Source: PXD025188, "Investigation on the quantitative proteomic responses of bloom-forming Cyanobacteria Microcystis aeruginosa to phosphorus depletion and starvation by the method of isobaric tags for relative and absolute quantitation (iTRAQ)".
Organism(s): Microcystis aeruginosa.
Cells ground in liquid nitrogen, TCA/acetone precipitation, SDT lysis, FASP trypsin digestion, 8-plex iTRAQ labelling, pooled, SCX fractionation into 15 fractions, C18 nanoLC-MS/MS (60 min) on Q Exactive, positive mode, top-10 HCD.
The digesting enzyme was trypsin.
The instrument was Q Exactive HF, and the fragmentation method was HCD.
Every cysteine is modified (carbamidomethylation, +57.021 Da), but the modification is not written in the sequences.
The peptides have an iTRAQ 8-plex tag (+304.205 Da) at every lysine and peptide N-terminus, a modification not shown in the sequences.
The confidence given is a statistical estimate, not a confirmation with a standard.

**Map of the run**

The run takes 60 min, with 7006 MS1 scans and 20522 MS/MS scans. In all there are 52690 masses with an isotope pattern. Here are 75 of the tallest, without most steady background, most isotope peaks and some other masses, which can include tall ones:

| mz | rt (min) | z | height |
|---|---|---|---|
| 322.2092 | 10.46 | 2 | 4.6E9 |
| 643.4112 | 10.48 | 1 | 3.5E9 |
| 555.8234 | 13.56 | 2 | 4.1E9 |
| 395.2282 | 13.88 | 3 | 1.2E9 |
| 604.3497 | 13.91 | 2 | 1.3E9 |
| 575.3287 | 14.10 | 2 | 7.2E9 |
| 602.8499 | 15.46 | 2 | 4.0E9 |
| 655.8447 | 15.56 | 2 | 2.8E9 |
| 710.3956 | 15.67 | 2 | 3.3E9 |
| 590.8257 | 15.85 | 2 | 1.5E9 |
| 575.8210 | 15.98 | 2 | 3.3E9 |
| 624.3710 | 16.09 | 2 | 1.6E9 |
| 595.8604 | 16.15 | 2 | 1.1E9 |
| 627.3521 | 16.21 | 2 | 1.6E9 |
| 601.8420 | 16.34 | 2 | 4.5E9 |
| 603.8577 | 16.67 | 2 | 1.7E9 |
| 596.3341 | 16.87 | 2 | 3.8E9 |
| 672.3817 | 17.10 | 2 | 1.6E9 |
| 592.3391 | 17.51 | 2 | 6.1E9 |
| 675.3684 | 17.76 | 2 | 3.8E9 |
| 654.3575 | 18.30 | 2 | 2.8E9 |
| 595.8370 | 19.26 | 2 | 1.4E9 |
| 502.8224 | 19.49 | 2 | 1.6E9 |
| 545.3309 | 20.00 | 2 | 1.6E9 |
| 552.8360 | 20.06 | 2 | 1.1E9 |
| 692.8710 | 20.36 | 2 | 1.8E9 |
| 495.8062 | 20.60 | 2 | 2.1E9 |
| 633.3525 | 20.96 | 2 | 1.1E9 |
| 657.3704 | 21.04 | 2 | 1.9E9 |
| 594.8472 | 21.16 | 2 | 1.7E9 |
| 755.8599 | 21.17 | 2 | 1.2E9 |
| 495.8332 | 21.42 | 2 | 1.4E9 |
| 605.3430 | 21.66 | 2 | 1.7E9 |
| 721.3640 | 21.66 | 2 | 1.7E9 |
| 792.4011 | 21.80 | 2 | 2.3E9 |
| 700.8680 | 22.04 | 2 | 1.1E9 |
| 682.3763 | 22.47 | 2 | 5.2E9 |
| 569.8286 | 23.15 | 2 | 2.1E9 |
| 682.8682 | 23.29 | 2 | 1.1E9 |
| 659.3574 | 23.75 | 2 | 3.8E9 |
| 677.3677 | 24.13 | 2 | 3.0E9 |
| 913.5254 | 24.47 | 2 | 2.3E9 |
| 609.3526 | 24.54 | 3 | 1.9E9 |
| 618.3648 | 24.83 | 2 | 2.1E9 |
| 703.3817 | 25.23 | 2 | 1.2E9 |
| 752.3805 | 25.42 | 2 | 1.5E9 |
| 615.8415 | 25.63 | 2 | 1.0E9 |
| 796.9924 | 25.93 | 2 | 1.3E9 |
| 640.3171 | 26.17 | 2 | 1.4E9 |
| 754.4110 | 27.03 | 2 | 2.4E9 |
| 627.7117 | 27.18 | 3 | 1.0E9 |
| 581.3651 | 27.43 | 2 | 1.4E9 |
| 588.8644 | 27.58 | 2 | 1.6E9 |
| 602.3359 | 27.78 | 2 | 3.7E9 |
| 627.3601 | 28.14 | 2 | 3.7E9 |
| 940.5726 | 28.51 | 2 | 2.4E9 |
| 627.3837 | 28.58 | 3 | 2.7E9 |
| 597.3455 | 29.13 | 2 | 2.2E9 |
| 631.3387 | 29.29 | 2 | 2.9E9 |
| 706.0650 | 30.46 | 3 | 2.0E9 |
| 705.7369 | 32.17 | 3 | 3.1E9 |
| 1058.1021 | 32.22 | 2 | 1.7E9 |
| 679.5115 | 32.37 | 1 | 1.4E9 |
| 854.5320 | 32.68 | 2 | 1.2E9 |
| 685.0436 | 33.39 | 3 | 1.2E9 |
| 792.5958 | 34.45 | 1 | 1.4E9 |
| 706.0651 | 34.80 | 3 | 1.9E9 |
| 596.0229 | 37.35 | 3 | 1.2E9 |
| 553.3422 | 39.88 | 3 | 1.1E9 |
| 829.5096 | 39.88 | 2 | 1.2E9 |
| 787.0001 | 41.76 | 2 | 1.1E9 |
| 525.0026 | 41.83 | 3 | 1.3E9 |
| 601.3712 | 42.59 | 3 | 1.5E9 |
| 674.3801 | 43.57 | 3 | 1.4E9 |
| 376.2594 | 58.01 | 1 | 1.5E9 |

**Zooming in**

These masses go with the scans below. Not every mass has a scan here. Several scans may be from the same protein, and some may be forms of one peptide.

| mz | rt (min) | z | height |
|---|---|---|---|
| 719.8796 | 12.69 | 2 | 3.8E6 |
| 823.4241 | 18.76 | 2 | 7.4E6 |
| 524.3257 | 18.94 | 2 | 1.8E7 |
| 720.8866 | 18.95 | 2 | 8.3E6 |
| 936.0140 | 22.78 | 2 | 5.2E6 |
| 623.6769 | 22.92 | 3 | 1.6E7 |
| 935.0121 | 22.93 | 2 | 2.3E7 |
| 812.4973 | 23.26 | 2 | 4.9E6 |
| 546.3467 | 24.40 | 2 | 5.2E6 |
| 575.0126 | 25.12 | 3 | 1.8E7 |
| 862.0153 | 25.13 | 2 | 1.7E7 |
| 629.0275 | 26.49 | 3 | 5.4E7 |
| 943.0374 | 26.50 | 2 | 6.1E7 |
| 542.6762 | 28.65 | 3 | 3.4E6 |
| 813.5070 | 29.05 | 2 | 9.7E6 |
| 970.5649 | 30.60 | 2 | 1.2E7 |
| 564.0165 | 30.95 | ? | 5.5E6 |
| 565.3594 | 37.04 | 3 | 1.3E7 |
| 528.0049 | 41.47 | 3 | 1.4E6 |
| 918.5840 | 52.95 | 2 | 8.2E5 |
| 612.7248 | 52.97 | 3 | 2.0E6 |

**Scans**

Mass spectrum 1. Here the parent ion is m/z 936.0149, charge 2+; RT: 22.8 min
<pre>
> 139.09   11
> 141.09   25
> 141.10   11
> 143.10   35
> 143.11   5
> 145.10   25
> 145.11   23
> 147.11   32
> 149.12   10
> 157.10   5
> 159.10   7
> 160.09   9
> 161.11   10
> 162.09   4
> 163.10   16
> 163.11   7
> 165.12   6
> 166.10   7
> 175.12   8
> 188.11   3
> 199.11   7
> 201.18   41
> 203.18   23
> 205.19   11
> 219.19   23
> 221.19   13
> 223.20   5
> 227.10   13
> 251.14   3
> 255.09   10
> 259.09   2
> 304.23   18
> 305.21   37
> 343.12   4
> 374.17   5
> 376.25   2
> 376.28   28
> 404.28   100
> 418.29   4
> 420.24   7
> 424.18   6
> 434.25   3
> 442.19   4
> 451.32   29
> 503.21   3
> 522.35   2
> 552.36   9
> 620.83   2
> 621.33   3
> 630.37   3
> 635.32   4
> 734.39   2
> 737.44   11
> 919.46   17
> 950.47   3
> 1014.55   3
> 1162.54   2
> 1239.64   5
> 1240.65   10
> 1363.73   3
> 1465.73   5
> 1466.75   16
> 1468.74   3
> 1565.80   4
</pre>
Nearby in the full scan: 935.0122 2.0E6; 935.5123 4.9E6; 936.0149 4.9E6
Candidate: VPEPEFEGQTK isolated at M+2 (firm)
Assigned peaks: 305.21 -> tag ion | 374.17 -> internal PEF | 376.28 -> a1 | 404.28 -> b1 | 451.32 -> y1 | 503.21 -> internal EPEF | 552.36 -> y2 | 630.37 -> b3 | 737.44 -> y4 | 1239.64 -> y8 | 1240.65 -> y8 13C | 1465.73 -> y10

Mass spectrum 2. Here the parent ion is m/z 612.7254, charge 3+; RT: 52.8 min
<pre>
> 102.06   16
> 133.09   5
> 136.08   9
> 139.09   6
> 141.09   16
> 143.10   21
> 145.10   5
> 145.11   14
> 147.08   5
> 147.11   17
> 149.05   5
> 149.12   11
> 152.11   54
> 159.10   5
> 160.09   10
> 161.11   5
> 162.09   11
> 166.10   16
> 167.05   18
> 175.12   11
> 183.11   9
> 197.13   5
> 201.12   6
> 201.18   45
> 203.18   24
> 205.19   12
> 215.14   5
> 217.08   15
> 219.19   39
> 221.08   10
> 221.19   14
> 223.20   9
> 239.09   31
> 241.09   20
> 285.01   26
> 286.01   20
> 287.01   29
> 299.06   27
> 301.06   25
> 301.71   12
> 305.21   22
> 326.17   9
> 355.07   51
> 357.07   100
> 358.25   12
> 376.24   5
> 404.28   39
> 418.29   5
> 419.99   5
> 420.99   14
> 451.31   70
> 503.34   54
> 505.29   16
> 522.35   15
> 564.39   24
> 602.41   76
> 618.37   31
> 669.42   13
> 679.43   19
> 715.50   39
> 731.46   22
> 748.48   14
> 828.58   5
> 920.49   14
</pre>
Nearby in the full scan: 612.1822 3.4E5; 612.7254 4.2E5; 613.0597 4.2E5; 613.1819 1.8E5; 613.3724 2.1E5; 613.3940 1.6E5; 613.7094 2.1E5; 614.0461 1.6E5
Candidate: VVVLLSELDLK (firm)
Assigned peaks: 305.21 -> tag ion | 404.28 -> b1 | 451.31 -> y1 | 503.34 -> b2 | 564.39 -> y2 | 602.41 -> b3 | 679.43 -> y3 | 715.50 -> b4 | 828.58 -> b5

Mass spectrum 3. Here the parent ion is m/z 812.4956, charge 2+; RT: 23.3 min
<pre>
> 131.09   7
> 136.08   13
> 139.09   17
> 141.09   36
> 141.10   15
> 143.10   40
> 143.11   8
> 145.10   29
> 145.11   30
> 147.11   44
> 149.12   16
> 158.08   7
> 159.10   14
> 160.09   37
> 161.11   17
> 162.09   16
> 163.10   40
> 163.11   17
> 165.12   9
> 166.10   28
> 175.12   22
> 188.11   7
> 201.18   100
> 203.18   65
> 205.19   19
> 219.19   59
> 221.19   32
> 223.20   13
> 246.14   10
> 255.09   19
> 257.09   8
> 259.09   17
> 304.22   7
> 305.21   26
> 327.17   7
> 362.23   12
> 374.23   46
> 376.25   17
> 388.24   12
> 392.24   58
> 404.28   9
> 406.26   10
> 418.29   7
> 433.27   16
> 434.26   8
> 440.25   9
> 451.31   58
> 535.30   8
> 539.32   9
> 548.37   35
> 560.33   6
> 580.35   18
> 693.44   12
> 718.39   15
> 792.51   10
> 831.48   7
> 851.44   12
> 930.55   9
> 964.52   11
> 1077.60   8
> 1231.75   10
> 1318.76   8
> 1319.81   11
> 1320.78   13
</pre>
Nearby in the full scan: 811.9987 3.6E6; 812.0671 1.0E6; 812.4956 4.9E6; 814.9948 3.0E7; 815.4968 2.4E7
Candidate: SPATGIVIEK isolated at M+1 (firm)
Assigned peaks: 305.21 -> tag ion | 392.24 -> b1 | 451.31 -> y1 | 560.33 -> b3 | 580.35 -> y2 | 693.44 -> y3 | 718.39 -> b5 | 792.51 -> y4 | 831.48 -> b6 | 930.55 -> b7 | 1231.75 -> y9

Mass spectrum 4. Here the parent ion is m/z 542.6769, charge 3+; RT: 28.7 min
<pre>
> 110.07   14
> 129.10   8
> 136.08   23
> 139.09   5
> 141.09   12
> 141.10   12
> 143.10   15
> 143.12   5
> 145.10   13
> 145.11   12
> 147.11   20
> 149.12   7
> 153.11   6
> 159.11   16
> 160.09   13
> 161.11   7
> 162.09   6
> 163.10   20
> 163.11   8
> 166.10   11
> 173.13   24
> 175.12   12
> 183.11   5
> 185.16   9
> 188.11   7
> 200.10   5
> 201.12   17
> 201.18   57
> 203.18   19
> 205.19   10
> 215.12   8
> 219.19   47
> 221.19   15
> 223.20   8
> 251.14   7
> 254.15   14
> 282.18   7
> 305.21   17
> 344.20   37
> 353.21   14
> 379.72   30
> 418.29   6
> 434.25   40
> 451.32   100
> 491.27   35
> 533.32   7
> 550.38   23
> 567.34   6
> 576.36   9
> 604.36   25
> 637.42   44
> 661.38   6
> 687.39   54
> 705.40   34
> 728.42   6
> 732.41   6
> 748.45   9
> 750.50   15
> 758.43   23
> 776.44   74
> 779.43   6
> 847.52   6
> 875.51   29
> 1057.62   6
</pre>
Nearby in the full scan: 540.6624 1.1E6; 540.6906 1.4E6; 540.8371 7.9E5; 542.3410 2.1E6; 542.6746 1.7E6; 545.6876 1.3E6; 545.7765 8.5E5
Candidate: EGLTAVISVK isolated at M+1 (firm)
Assigned peaks: 173.13 -> internal IS-CO | 183.11 -> internal IS-H2O | 201.12 -> internal IS | 305.21 -> tag ion | 434.25 -> b1 | 451.32 -> y1 | 491.27 -> b2 | 550.38 -> y2 | 576.36 -> a3 | 604.36 -> b3 | 637.42 -> y3 | 687.39 -> b4-H2O | 705.40 -> b4 | 748.45 -> a5 | 750.50 -> y4 | 758.43 -> b5-H2O | 776.44 -> b5 | 847.52 -> a6 | 875.51 -> b6 | 1057.62 -> b8-H2O

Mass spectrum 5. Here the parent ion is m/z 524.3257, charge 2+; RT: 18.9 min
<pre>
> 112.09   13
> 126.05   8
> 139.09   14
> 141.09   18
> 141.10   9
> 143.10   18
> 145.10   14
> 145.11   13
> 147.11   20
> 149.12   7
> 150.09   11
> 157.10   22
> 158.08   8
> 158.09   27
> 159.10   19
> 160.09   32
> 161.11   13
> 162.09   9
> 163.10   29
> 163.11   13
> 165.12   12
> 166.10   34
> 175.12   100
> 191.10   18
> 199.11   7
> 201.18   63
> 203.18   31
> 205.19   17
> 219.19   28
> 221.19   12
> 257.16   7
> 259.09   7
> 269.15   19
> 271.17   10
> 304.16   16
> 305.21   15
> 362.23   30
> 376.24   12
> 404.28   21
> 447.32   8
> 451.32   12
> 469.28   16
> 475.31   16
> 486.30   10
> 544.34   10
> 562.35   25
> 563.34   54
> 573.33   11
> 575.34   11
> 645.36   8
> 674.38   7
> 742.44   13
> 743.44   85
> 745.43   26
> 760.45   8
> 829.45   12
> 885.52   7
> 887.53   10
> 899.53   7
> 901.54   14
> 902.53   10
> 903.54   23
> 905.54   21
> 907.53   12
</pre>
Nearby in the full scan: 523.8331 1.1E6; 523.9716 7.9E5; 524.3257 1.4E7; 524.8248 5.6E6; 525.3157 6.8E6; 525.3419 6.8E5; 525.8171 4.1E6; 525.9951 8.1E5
Candidate: GISPTLR (fair); GLSPTIR (speculative)
Assigned peaks for the first candidate: 112.09 -> imm. R-NH3 | 158.09 -> y1-NH3 | 175.12 -> y1 | 271.17 -> y2-NH3 | 362.23 -> b1 | 447.32 -> a2 | 469.28 -> y4-NH3 | 475.31 -> b2 | 486.30 -> y4 | 544.34 -> b3-H2O | 562.35 -> b3 | 573.33 -> y5 | 742.44 -> b5-H2O | 760.45 -> b5

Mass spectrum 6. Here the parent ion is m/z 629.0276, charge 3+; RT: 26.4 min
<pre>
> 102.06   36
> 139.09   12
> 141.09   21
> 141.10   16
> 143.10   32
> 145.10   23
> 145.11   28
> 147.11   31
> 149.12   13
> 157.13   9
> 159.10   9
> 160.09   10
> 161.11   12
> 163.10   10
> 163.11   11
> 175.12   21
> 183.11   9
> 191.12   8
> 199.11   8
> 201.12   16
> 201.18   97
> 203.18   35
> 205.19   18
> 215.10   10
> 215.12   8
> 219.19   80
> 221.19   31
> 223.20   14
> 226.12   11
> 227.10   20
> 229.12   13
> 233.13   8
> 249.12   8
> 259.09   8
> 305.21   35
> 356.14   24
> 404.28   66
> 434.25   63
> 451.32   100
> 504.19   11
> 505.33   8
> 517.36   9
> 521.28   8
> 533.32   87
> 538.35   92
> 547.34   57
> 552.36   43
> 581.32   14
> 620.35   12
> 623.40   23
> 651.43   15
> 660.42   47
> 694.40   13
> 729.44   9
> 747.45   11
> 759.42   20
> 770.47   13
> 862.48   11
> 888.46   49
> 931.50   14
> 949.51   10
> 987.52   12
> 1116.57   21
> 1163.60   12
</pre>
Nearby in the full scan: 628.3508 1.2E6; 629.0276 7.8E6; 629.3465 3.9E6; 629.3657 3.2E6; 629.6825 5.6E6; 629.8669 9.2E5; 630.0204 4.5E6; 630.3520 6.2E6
Candidate: ELISN[+0.9840]SVDAISK (firm)
Assigned peaks: 102.06 -> imm. E | 305.21 -> tag ion | 434.25 -> b1 | 451.32 -> y1 | 538.35 -> y2 | 547.34 -> b2 | 651.43 -> y3 | 660.42 -> b3 | 729.44 -> b4-H2O | 747.45 -> b4 | 862.48 -> b5 | 931.50 -> b6-H2O | 949.51 -> b6 | 1163.60 -> b8

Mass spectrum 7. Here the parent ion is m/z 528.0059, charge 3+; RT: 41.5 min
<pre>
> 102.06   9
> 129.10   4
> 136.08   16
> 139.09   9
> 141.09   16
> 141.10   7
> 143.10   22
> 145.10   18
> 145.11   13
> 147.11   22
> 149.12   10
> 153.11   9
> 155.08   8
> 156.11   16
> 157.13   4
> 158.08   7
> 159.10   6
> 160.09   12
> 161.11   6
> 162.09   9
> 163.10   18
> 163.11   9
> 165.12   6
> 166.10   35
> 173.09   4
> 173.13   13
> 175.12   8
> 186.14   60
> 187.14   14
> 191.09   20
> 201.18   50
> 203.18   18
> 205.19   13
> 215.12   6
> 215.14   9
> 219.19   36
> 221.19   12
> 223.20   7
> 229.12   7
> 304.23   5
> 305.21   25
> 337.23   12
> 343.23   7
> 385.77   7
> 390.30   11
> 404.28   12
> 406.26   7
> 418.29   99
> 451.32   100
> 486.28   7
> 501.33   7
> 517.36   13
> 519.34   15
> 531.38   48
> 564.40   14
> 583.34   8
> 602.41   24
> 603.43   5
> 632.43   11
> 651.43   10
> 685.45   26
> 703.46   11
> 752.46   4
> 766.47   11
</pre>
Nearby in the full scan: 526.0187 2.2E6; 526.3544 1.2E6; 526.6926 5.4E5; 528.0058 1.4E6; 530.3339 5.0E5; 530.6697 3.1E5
Candidate: LIATLDSIK (firm)
Assigned peaks: 305.21 -> tag ion | 390.30 -> a1 | 418.29 -> b1 | 451.32 -> y1 | 531.38 -> b2 | 564.40 -> y2 | 602.41 -> b3 | 651.43 -> y3 | 685.45 -> b4-H2O | 703.46 -> b4

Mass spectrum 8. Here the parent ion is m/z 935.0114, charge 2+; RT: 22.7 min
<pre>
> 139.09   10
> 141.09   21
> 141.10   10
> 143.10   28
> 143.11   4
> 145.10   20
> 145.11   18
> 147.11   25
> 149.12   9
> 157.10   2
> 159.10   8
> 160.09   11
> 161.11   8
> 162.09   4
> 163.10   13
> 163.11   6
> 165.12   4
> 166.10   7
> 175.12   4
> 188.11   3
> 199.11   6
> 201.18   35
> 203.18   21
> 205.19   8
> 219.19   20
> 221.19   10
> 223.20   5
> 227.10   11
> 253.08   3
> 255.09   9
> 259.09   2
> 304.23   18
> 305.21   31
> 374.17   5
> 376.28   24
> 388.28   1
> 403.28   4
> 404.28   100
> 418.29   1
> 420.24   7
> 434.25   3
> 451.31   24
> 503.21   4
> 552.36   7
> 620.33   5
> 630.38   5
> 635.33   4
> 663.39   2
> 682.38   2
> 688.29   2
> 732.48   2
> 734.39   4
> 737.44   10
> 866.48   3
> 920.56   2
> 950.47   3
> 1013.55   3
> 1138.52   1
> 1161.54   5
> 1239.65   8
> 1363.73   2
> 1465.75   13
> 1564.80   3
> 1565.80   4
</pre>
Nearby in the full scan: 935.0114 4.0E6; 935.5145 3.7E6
Candidate: VPEPEFEGQTK (firm)
Assigned peaks: 305.21 -> tag ion | 374.17 -> internal PEF | 376.28 -> a1 | 404.28 -> b1 | 451.31 -> y1 | 503.21 -> internal EPEF | 552.36 -> y2 | 620.33 -> y8²⁺ | 630.38 -> b3 | 663.39 -> y3-NH3 | 688.29 -> internal PEFEGQ | 737.44 -> y4 | 866.48 -> y5 | 1013.55 -> y6 | 1239.65 -> y8 | 1465.75 -> y10

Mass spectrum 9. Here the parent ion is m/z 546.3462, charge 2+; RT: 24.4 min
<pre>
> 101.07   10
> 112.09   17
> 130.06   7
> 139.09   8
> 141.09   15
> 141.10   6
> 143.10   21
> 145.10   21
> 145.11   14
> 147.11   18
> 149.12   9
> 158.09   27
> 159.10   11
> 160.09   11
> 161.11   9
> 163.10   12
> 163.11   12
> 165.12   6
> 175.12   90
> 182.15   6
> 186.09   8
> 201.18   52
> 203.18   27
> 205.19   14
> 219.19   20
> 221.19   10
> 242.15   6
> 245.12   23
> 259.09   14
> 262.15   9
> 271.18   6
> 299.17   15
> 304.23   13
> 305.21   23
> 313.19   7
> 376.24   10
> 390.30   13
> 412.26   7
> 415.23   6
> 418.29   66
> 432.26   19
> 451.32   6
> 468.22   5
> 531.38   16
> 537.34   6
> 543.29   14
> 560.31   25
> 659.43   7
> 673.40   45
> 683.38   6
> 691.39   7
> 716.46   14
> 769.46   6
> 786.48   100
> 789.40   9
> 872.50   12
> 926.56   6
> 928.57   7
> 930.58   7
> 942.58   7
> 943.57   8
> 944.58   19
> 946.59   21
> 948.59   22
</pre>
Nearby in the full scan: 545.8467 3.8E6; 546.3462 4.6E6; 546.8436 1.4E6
Candidate: LIQGLSR isolated at M+1 (firm)
Assigned peaks: 101.07 -> imm. Q | 112.09 -> imm. R-NH3 | 158.09 -> y1-NH3 | 175.12 -> y1 | 245.12 -> y2-NH3 | 262.15 -> y2 | 299.17 -> internal IQG | 390.30 -> a1 | 412.26 -> internal IQGL | 415.23 -> y4-NH3 | 418.29 -> b1 | 432.26 -> y4 | 531.38 -> b2 | 537.34 -> prec-NH3²⁺ | 543.29 -> y5-NH3 | 560.31 -> y5 | 659.43 -> b3 | 673.40 -> y6 | 716.46 -> b4

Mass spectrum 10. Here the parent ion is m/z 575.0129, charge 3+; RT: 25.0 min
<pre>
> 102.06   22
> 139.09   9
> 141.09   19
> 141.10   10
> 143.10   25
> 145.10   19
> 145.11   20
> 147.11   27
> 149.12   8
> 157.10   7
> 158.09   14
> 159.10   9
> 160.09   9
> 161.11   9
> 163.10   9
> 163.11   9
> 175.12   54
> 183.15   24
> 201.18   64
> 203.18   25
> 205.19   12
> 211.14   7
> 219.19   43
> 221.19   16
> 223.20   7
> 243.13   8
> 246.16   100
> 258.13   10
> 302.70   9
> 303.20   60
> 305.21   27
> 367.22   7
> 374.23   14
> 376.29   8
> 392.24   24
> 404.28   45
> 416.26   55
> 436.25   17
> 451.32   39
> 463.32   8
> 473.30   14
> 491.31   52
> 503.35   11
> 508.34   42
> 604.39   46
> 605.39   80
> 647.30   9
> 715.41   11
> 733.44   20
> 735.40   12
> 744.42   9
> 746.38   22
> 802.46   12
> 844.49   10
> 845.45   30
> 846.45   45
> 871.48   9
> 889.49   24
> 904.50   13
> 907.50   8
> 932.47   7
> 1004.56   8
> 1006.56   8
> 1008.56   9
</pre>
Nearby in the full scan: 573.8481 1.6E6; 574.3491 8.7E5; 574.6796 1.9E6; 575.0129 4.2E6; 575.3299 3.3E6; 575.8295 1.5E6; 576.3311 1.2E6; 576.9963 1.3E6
Candidate: SVLESSPLPGK isolated at M+1 (firm)
Assigned peaks: 102.06 -> imm. E | 246.16 -> y2-NH3²⁺ | 303.20 -> y3²⁺ | 305.21 -> tag ion | 392.24 -> b1 | 451.32 -> y1 | 463.32 -> a2 | 473.30 -> b2-H2O | 491.31 -> b2 | 508.34 -> y2 | 604.39 -> b3 | 605.39 -> y3 | 733.44 -> b4 | 802.46 -> b5-H2O | 889.49 -> b6-H2O | 907.50 -> b6 | 1004.56 -> b7

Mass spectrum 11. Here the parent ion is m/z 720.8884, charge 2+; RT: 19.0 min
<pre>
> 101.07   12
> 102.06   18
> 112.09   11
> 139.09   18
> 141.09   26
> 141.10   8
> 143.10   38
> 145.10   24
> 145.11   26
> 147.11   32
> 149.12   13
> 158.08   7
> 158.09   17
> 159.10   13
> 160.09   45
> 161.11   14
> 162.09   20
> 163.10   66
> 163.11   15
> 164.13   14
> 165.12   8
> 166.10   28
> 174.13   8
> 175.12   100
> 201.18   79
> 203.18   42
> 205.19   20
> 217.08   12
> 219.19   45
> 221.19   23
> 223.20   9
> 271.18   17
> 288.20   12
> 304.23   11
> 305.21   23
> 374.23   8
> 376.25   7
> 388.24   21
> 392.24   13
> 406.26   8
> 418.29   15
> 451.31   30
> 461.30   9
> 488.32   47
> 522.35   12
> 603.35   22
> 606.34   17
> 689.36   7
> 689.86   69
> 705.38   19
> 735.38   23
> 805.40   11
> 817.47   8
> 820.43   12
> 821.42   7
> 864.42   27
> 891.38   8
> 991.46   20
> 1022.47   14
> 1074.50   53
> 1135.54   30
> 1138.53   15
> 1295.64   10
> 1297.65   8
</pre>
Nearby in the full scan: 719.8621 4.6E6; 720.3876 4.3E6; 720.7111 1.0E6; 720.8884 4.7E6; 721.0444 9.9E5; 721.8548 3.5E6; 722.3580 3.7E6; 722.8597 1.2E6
Candidate: LSDDTSQTIR isolated at M+1 (firm)
Assigned peaks: 101.07 -> imm. Q | 112.09 -> imm. R-NH3 | 158.09 -> y1-NH3 | 175.12 -> y1 | 271.18 -> y2-NH3 | 288.20 -> y2 | 305.21 -> tag ion | 418.29 -> b1 | 705.38 -> y6 | 735.38 -> b4 | 1022.47 -> y9 | 1135.54 -> b8-NH3

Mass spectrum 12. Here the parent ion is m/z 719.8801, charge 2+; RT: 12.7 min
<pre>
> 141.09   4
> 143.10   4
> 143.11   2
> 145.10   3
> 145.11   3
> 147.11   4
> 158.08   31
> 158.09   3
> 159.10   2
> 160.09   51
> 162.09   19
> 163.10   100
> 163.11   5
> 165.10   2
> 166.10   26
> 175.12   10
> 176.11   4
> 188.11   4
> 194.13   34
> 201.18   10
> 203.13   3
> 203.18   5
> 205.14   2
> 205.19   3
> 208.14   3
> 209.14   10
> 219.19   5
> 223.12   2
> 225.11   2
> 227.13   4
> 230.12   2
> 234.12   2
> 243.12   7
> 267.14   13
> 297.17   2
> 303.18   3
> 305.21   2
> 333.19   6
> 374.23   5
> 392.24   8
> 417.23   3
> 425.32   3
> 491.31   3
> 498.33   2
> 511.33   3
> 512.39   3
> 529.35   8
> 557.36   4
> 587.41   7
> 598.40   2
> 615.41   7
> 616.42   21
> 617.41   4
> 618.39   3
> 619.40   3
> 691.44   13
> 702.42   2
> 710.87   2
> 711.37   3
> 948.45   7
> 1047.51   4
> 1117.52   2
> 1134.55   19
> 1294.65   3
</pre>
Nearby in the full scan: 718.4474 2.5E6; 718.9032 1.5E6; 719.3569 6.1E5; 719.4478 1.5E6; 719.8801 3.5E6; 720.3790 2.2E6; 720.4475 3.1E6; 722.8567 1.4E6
Candidate: SVTNTANNASR (good)
Assigned peaks: 158.09 -> y1-NH3 | 175.12 -> y1 | 305.21 -> tag ion | 333.19 -> y3 | 392.24 -> b1 | 491.31 -> b2 | 710.87 -> prec-H2O²⁺ | 711.37 -> prec-NH3²⁺ | 948.45 -> y9 | 1047.51 -> y10

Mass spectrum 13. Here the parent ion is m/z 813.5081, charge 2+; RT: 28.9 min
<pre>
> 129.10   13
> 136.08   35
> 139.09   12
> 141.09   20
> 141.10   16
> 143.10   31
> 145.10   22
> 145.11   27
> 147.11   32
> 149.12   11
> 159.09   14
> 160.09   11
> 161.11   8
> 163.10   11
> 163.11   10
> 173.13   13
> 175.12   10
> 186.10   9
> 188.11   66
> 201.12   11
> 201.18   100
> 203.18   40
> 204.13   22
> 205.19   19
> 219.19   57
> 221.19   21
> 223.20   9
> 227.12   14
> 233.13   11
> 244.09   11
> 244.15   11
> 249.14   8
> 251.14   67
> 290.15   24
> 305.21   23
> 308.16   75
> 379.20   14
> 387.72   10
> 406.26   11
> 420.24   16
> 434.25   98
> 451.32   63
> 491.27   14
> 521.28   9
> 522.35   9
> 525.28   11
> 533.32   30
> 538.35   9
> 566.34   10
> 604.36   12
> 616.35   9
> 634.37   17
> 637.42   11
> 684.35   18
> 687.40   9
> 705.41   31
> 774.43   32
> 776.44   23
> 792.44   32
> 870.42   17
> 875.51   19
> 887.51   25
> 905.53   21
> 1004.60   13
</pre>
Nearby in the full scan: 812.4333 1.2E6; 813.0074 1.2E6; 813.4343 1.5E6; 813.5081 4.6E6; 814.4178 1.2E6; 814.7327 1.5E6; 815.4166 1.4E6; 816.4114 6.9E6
Candidate: EGLTAVISVK isolated at M+1 (firm)
Assigned peaks: 305.21 -> tag ion | 406.26 -> a1 | 434.25 -> b1 | 451.32 -> y1 | 491.27 -> b2 | 604.36 -> b3 | 637.42 -> y3 | 687.40 -> b4-H2O | 705.41 -> b4 | 776.44 -> b5 | 875.51 -> b6

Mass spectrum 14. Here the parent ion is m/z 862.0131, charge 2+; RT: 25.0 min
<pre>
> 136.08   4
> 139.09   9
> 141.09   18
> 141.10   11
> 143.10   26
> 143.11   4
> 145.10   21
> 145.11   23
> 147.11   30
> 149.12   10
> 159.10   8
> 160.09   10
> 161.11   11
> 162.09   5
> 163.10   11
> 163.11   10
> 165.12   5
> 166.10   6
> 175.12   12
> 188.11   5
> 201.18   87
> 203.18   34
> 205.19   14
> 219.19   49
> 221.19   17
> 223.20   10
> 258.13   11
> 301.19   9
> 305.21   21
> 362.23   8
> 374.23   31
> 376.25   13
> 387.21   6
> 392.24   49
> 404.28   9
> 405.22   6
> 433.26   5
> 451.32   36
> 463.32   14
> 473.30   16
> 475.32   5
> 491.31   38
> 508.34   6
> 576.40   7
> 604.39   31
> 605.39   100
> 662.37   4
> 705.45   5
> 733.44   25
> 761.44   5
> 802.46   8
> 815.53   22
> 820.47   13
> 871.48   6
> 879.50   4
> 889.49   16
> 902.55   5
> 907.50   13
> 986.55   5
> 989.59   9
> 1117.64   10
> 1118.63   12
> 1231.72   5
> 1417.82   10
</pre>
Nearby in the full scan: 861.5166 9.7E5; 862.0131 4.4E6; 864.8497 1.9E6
Candidate: SVLESSPLPGK isolated at M+1 (firm)
Assigned peaks: 305.21 -> tag ion | 392.24 -> b1 | 451.32 -> y1 | 463.32 -> a2 | 473.30 -> b2-H2O | 491.31 -> b2 | 508.34 -> y2 | 576.40 -> a3 | 604.39 -> b3 | 605.39 -> y3 | 733.44 -> b4 | 802.46 -> b5-H2O | 815.53 -> y5 | 820.47 -> b5 | 889.49 -> b6-H2O | 902.55 -> y6 | 907.50 -> b6 | 986.55 -> b7-H2O | 989.59 -> y7 | 1117.64 -> b8 | 1118.63 -> y8 | 1231.72 -> y9

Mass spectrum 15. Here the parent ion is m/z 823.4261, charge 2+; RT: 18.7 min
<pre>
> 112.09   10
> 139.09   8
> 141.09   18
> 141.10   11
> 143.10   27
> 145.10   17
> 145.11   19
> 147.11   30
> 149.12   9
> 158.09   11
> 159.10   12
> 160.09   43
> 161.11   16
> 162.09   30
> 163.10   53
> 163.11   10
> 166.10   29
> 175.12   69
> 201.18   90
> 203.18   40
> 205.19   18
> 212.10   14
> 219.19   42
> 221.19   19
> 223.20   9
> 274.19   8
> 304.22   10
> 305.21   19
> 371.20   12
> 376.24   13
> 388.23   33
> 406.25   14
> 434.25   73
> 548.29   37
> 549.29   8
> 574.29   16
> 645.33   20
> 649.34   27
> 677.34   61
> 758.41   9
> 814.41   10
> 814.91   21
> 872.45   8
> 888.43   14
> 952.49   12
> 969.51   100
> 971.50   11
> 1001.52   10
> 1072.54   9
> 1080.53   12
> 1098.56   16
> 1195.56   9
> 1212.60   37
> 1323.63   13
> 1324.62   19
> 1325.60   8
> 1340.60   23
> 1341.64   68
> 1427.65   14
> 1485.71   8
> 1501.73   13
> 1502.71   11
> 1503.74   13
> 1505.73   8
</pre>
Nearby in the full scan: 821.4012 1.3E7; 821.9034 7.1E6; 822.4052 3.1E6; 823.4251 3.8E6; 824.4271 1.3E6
Candidate: ENEPNLAGENVR (firm)
Assigned peaks: 112.09 -> imm. R-NH3 | 158.09 -> y1-NH3 | 175.12 -> y1 | 212.10 -> internal PN | 274.19 -> y2 | 371.20 -> y3-NH3 | 388.23 -> y3 | 406.25 -> a1 | 434.25 -> b1 | 548.29 -> b2 | 574.29 -> y5 | 645.33 -> y6 | 649.34 -> a3 | 677.34 -> b3 | 758.41 -> y7 | 814.41 -> prec-H2O²⁺ | 814.91 -> prec-NH3²⁺ | 872.45 -> y8 | 888.43 -> b5 | 952.49 -> y9-NH3 | 969.51 -> y9 | 1001.52 -> b6 | 1072.54 -> b7 | 1080.53 -> y10-H2O | 1098.56 -> y10 | 1195.56 -> y11-NH3 | 1212.60 -> y11

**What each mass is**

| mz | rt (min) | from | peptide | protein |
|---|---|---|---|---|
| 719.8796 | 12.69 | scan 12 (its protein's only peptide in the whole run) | SVTNTANNASR | Mce/MlaD domain-containing protein (B0JPA0) (rests on one peptide) |
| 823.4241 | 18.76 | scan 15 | ENEPNLAGENVR | gyrB |
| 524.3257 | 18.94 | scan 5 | GISPTLR (I or L uncertain) | Mce/MlaD domain-containing protein (B0JNE8) |
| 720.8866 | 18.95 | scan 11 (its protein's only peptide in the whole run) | LSDDTSQTIR isolated at M+1 | Mce/MlaD domain-containing protein (B0JPA0) (rests on one peptide) |
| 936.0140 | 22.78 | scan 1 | VPEPEFEGQTK isolated at M+2 | gyrB |
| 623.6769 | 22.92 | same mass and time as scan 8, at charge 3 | VPEPEFEGQTK | gyrB |
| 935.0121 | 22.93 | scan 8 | VPEPEFEGQTK | gyrB |
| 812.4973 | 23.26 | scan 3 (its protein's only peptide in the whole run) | SPATGIVIEK isolated at M+1 | Uncharacterized protein (B0JHA9) (rests on one peptide) |
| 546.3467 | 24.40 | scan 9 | LIQGLSR isolated at M+1 | Mce/MlaD domain-containing protein (B0JNE8) |
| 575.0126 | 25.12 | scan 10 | SVLESSPLPGK isolated at M+1 | gyrB |
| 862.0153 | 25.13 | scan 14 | SVLESSPLPGK isolated at M+1 | gyrB |
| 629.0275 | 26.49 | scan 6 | ELISN[+0.9840]SVDAISK | htpG |
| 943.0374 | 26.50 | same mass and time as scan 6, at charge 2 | ELISN[+0.9840]SVDAISK | htpG |
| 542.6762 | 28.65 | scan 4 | EGLTAVISVK isolated at M+1 | gyrB |
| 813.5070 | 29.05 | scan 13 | EGLTAVISVK isolated at M+1 | gyrB |
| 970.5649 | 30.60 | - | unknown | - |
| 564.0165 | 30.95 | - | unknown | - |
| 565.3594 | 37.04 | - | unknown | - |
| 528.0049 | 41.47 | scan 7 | LIATLDSIK | Mce/MlaD domain-containing protein (B0JNE8) |
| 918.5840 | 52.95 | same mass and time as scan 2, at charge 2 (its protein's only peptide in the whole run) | VVVLLSELDLK | Uncharacterized protein (B0JHA9) (rests on one peptide) |
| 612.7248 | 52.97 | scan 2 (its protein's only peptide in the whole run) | VVVLLSELDLK | Uncharacterized protein (B0JHA9) (rests on one peptide) |

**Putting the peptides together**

- Scans 1, 4, 8, 10, 13, 14 and 15: 4 peptides of DNA gyrase subunit B (gyrB, B0JVQ2). These scans cover residues 308-340 and 399-409 of its 640 residues.
- Scans 2 and 3: 2 peptides of Uncharacterized protein (MAE_24390, B0JHA9). These scans cover residues 218-227 and 252-262 of its 406 residues.
- Scans 5, 7 and 9: 3 peptides of Mce/MlaD domain-containing protein (MAE_35560, B0JNE8). These scans cover residues 9-15, 301-309 and 405-411 of its 463 residues.
- Scans 11 and 12: 2 peptides of Mce/MlaD domain-containing protein (MAE_05890, B0JPA0). These scans cover residues 189-198 and 217-227 of its 443 residues.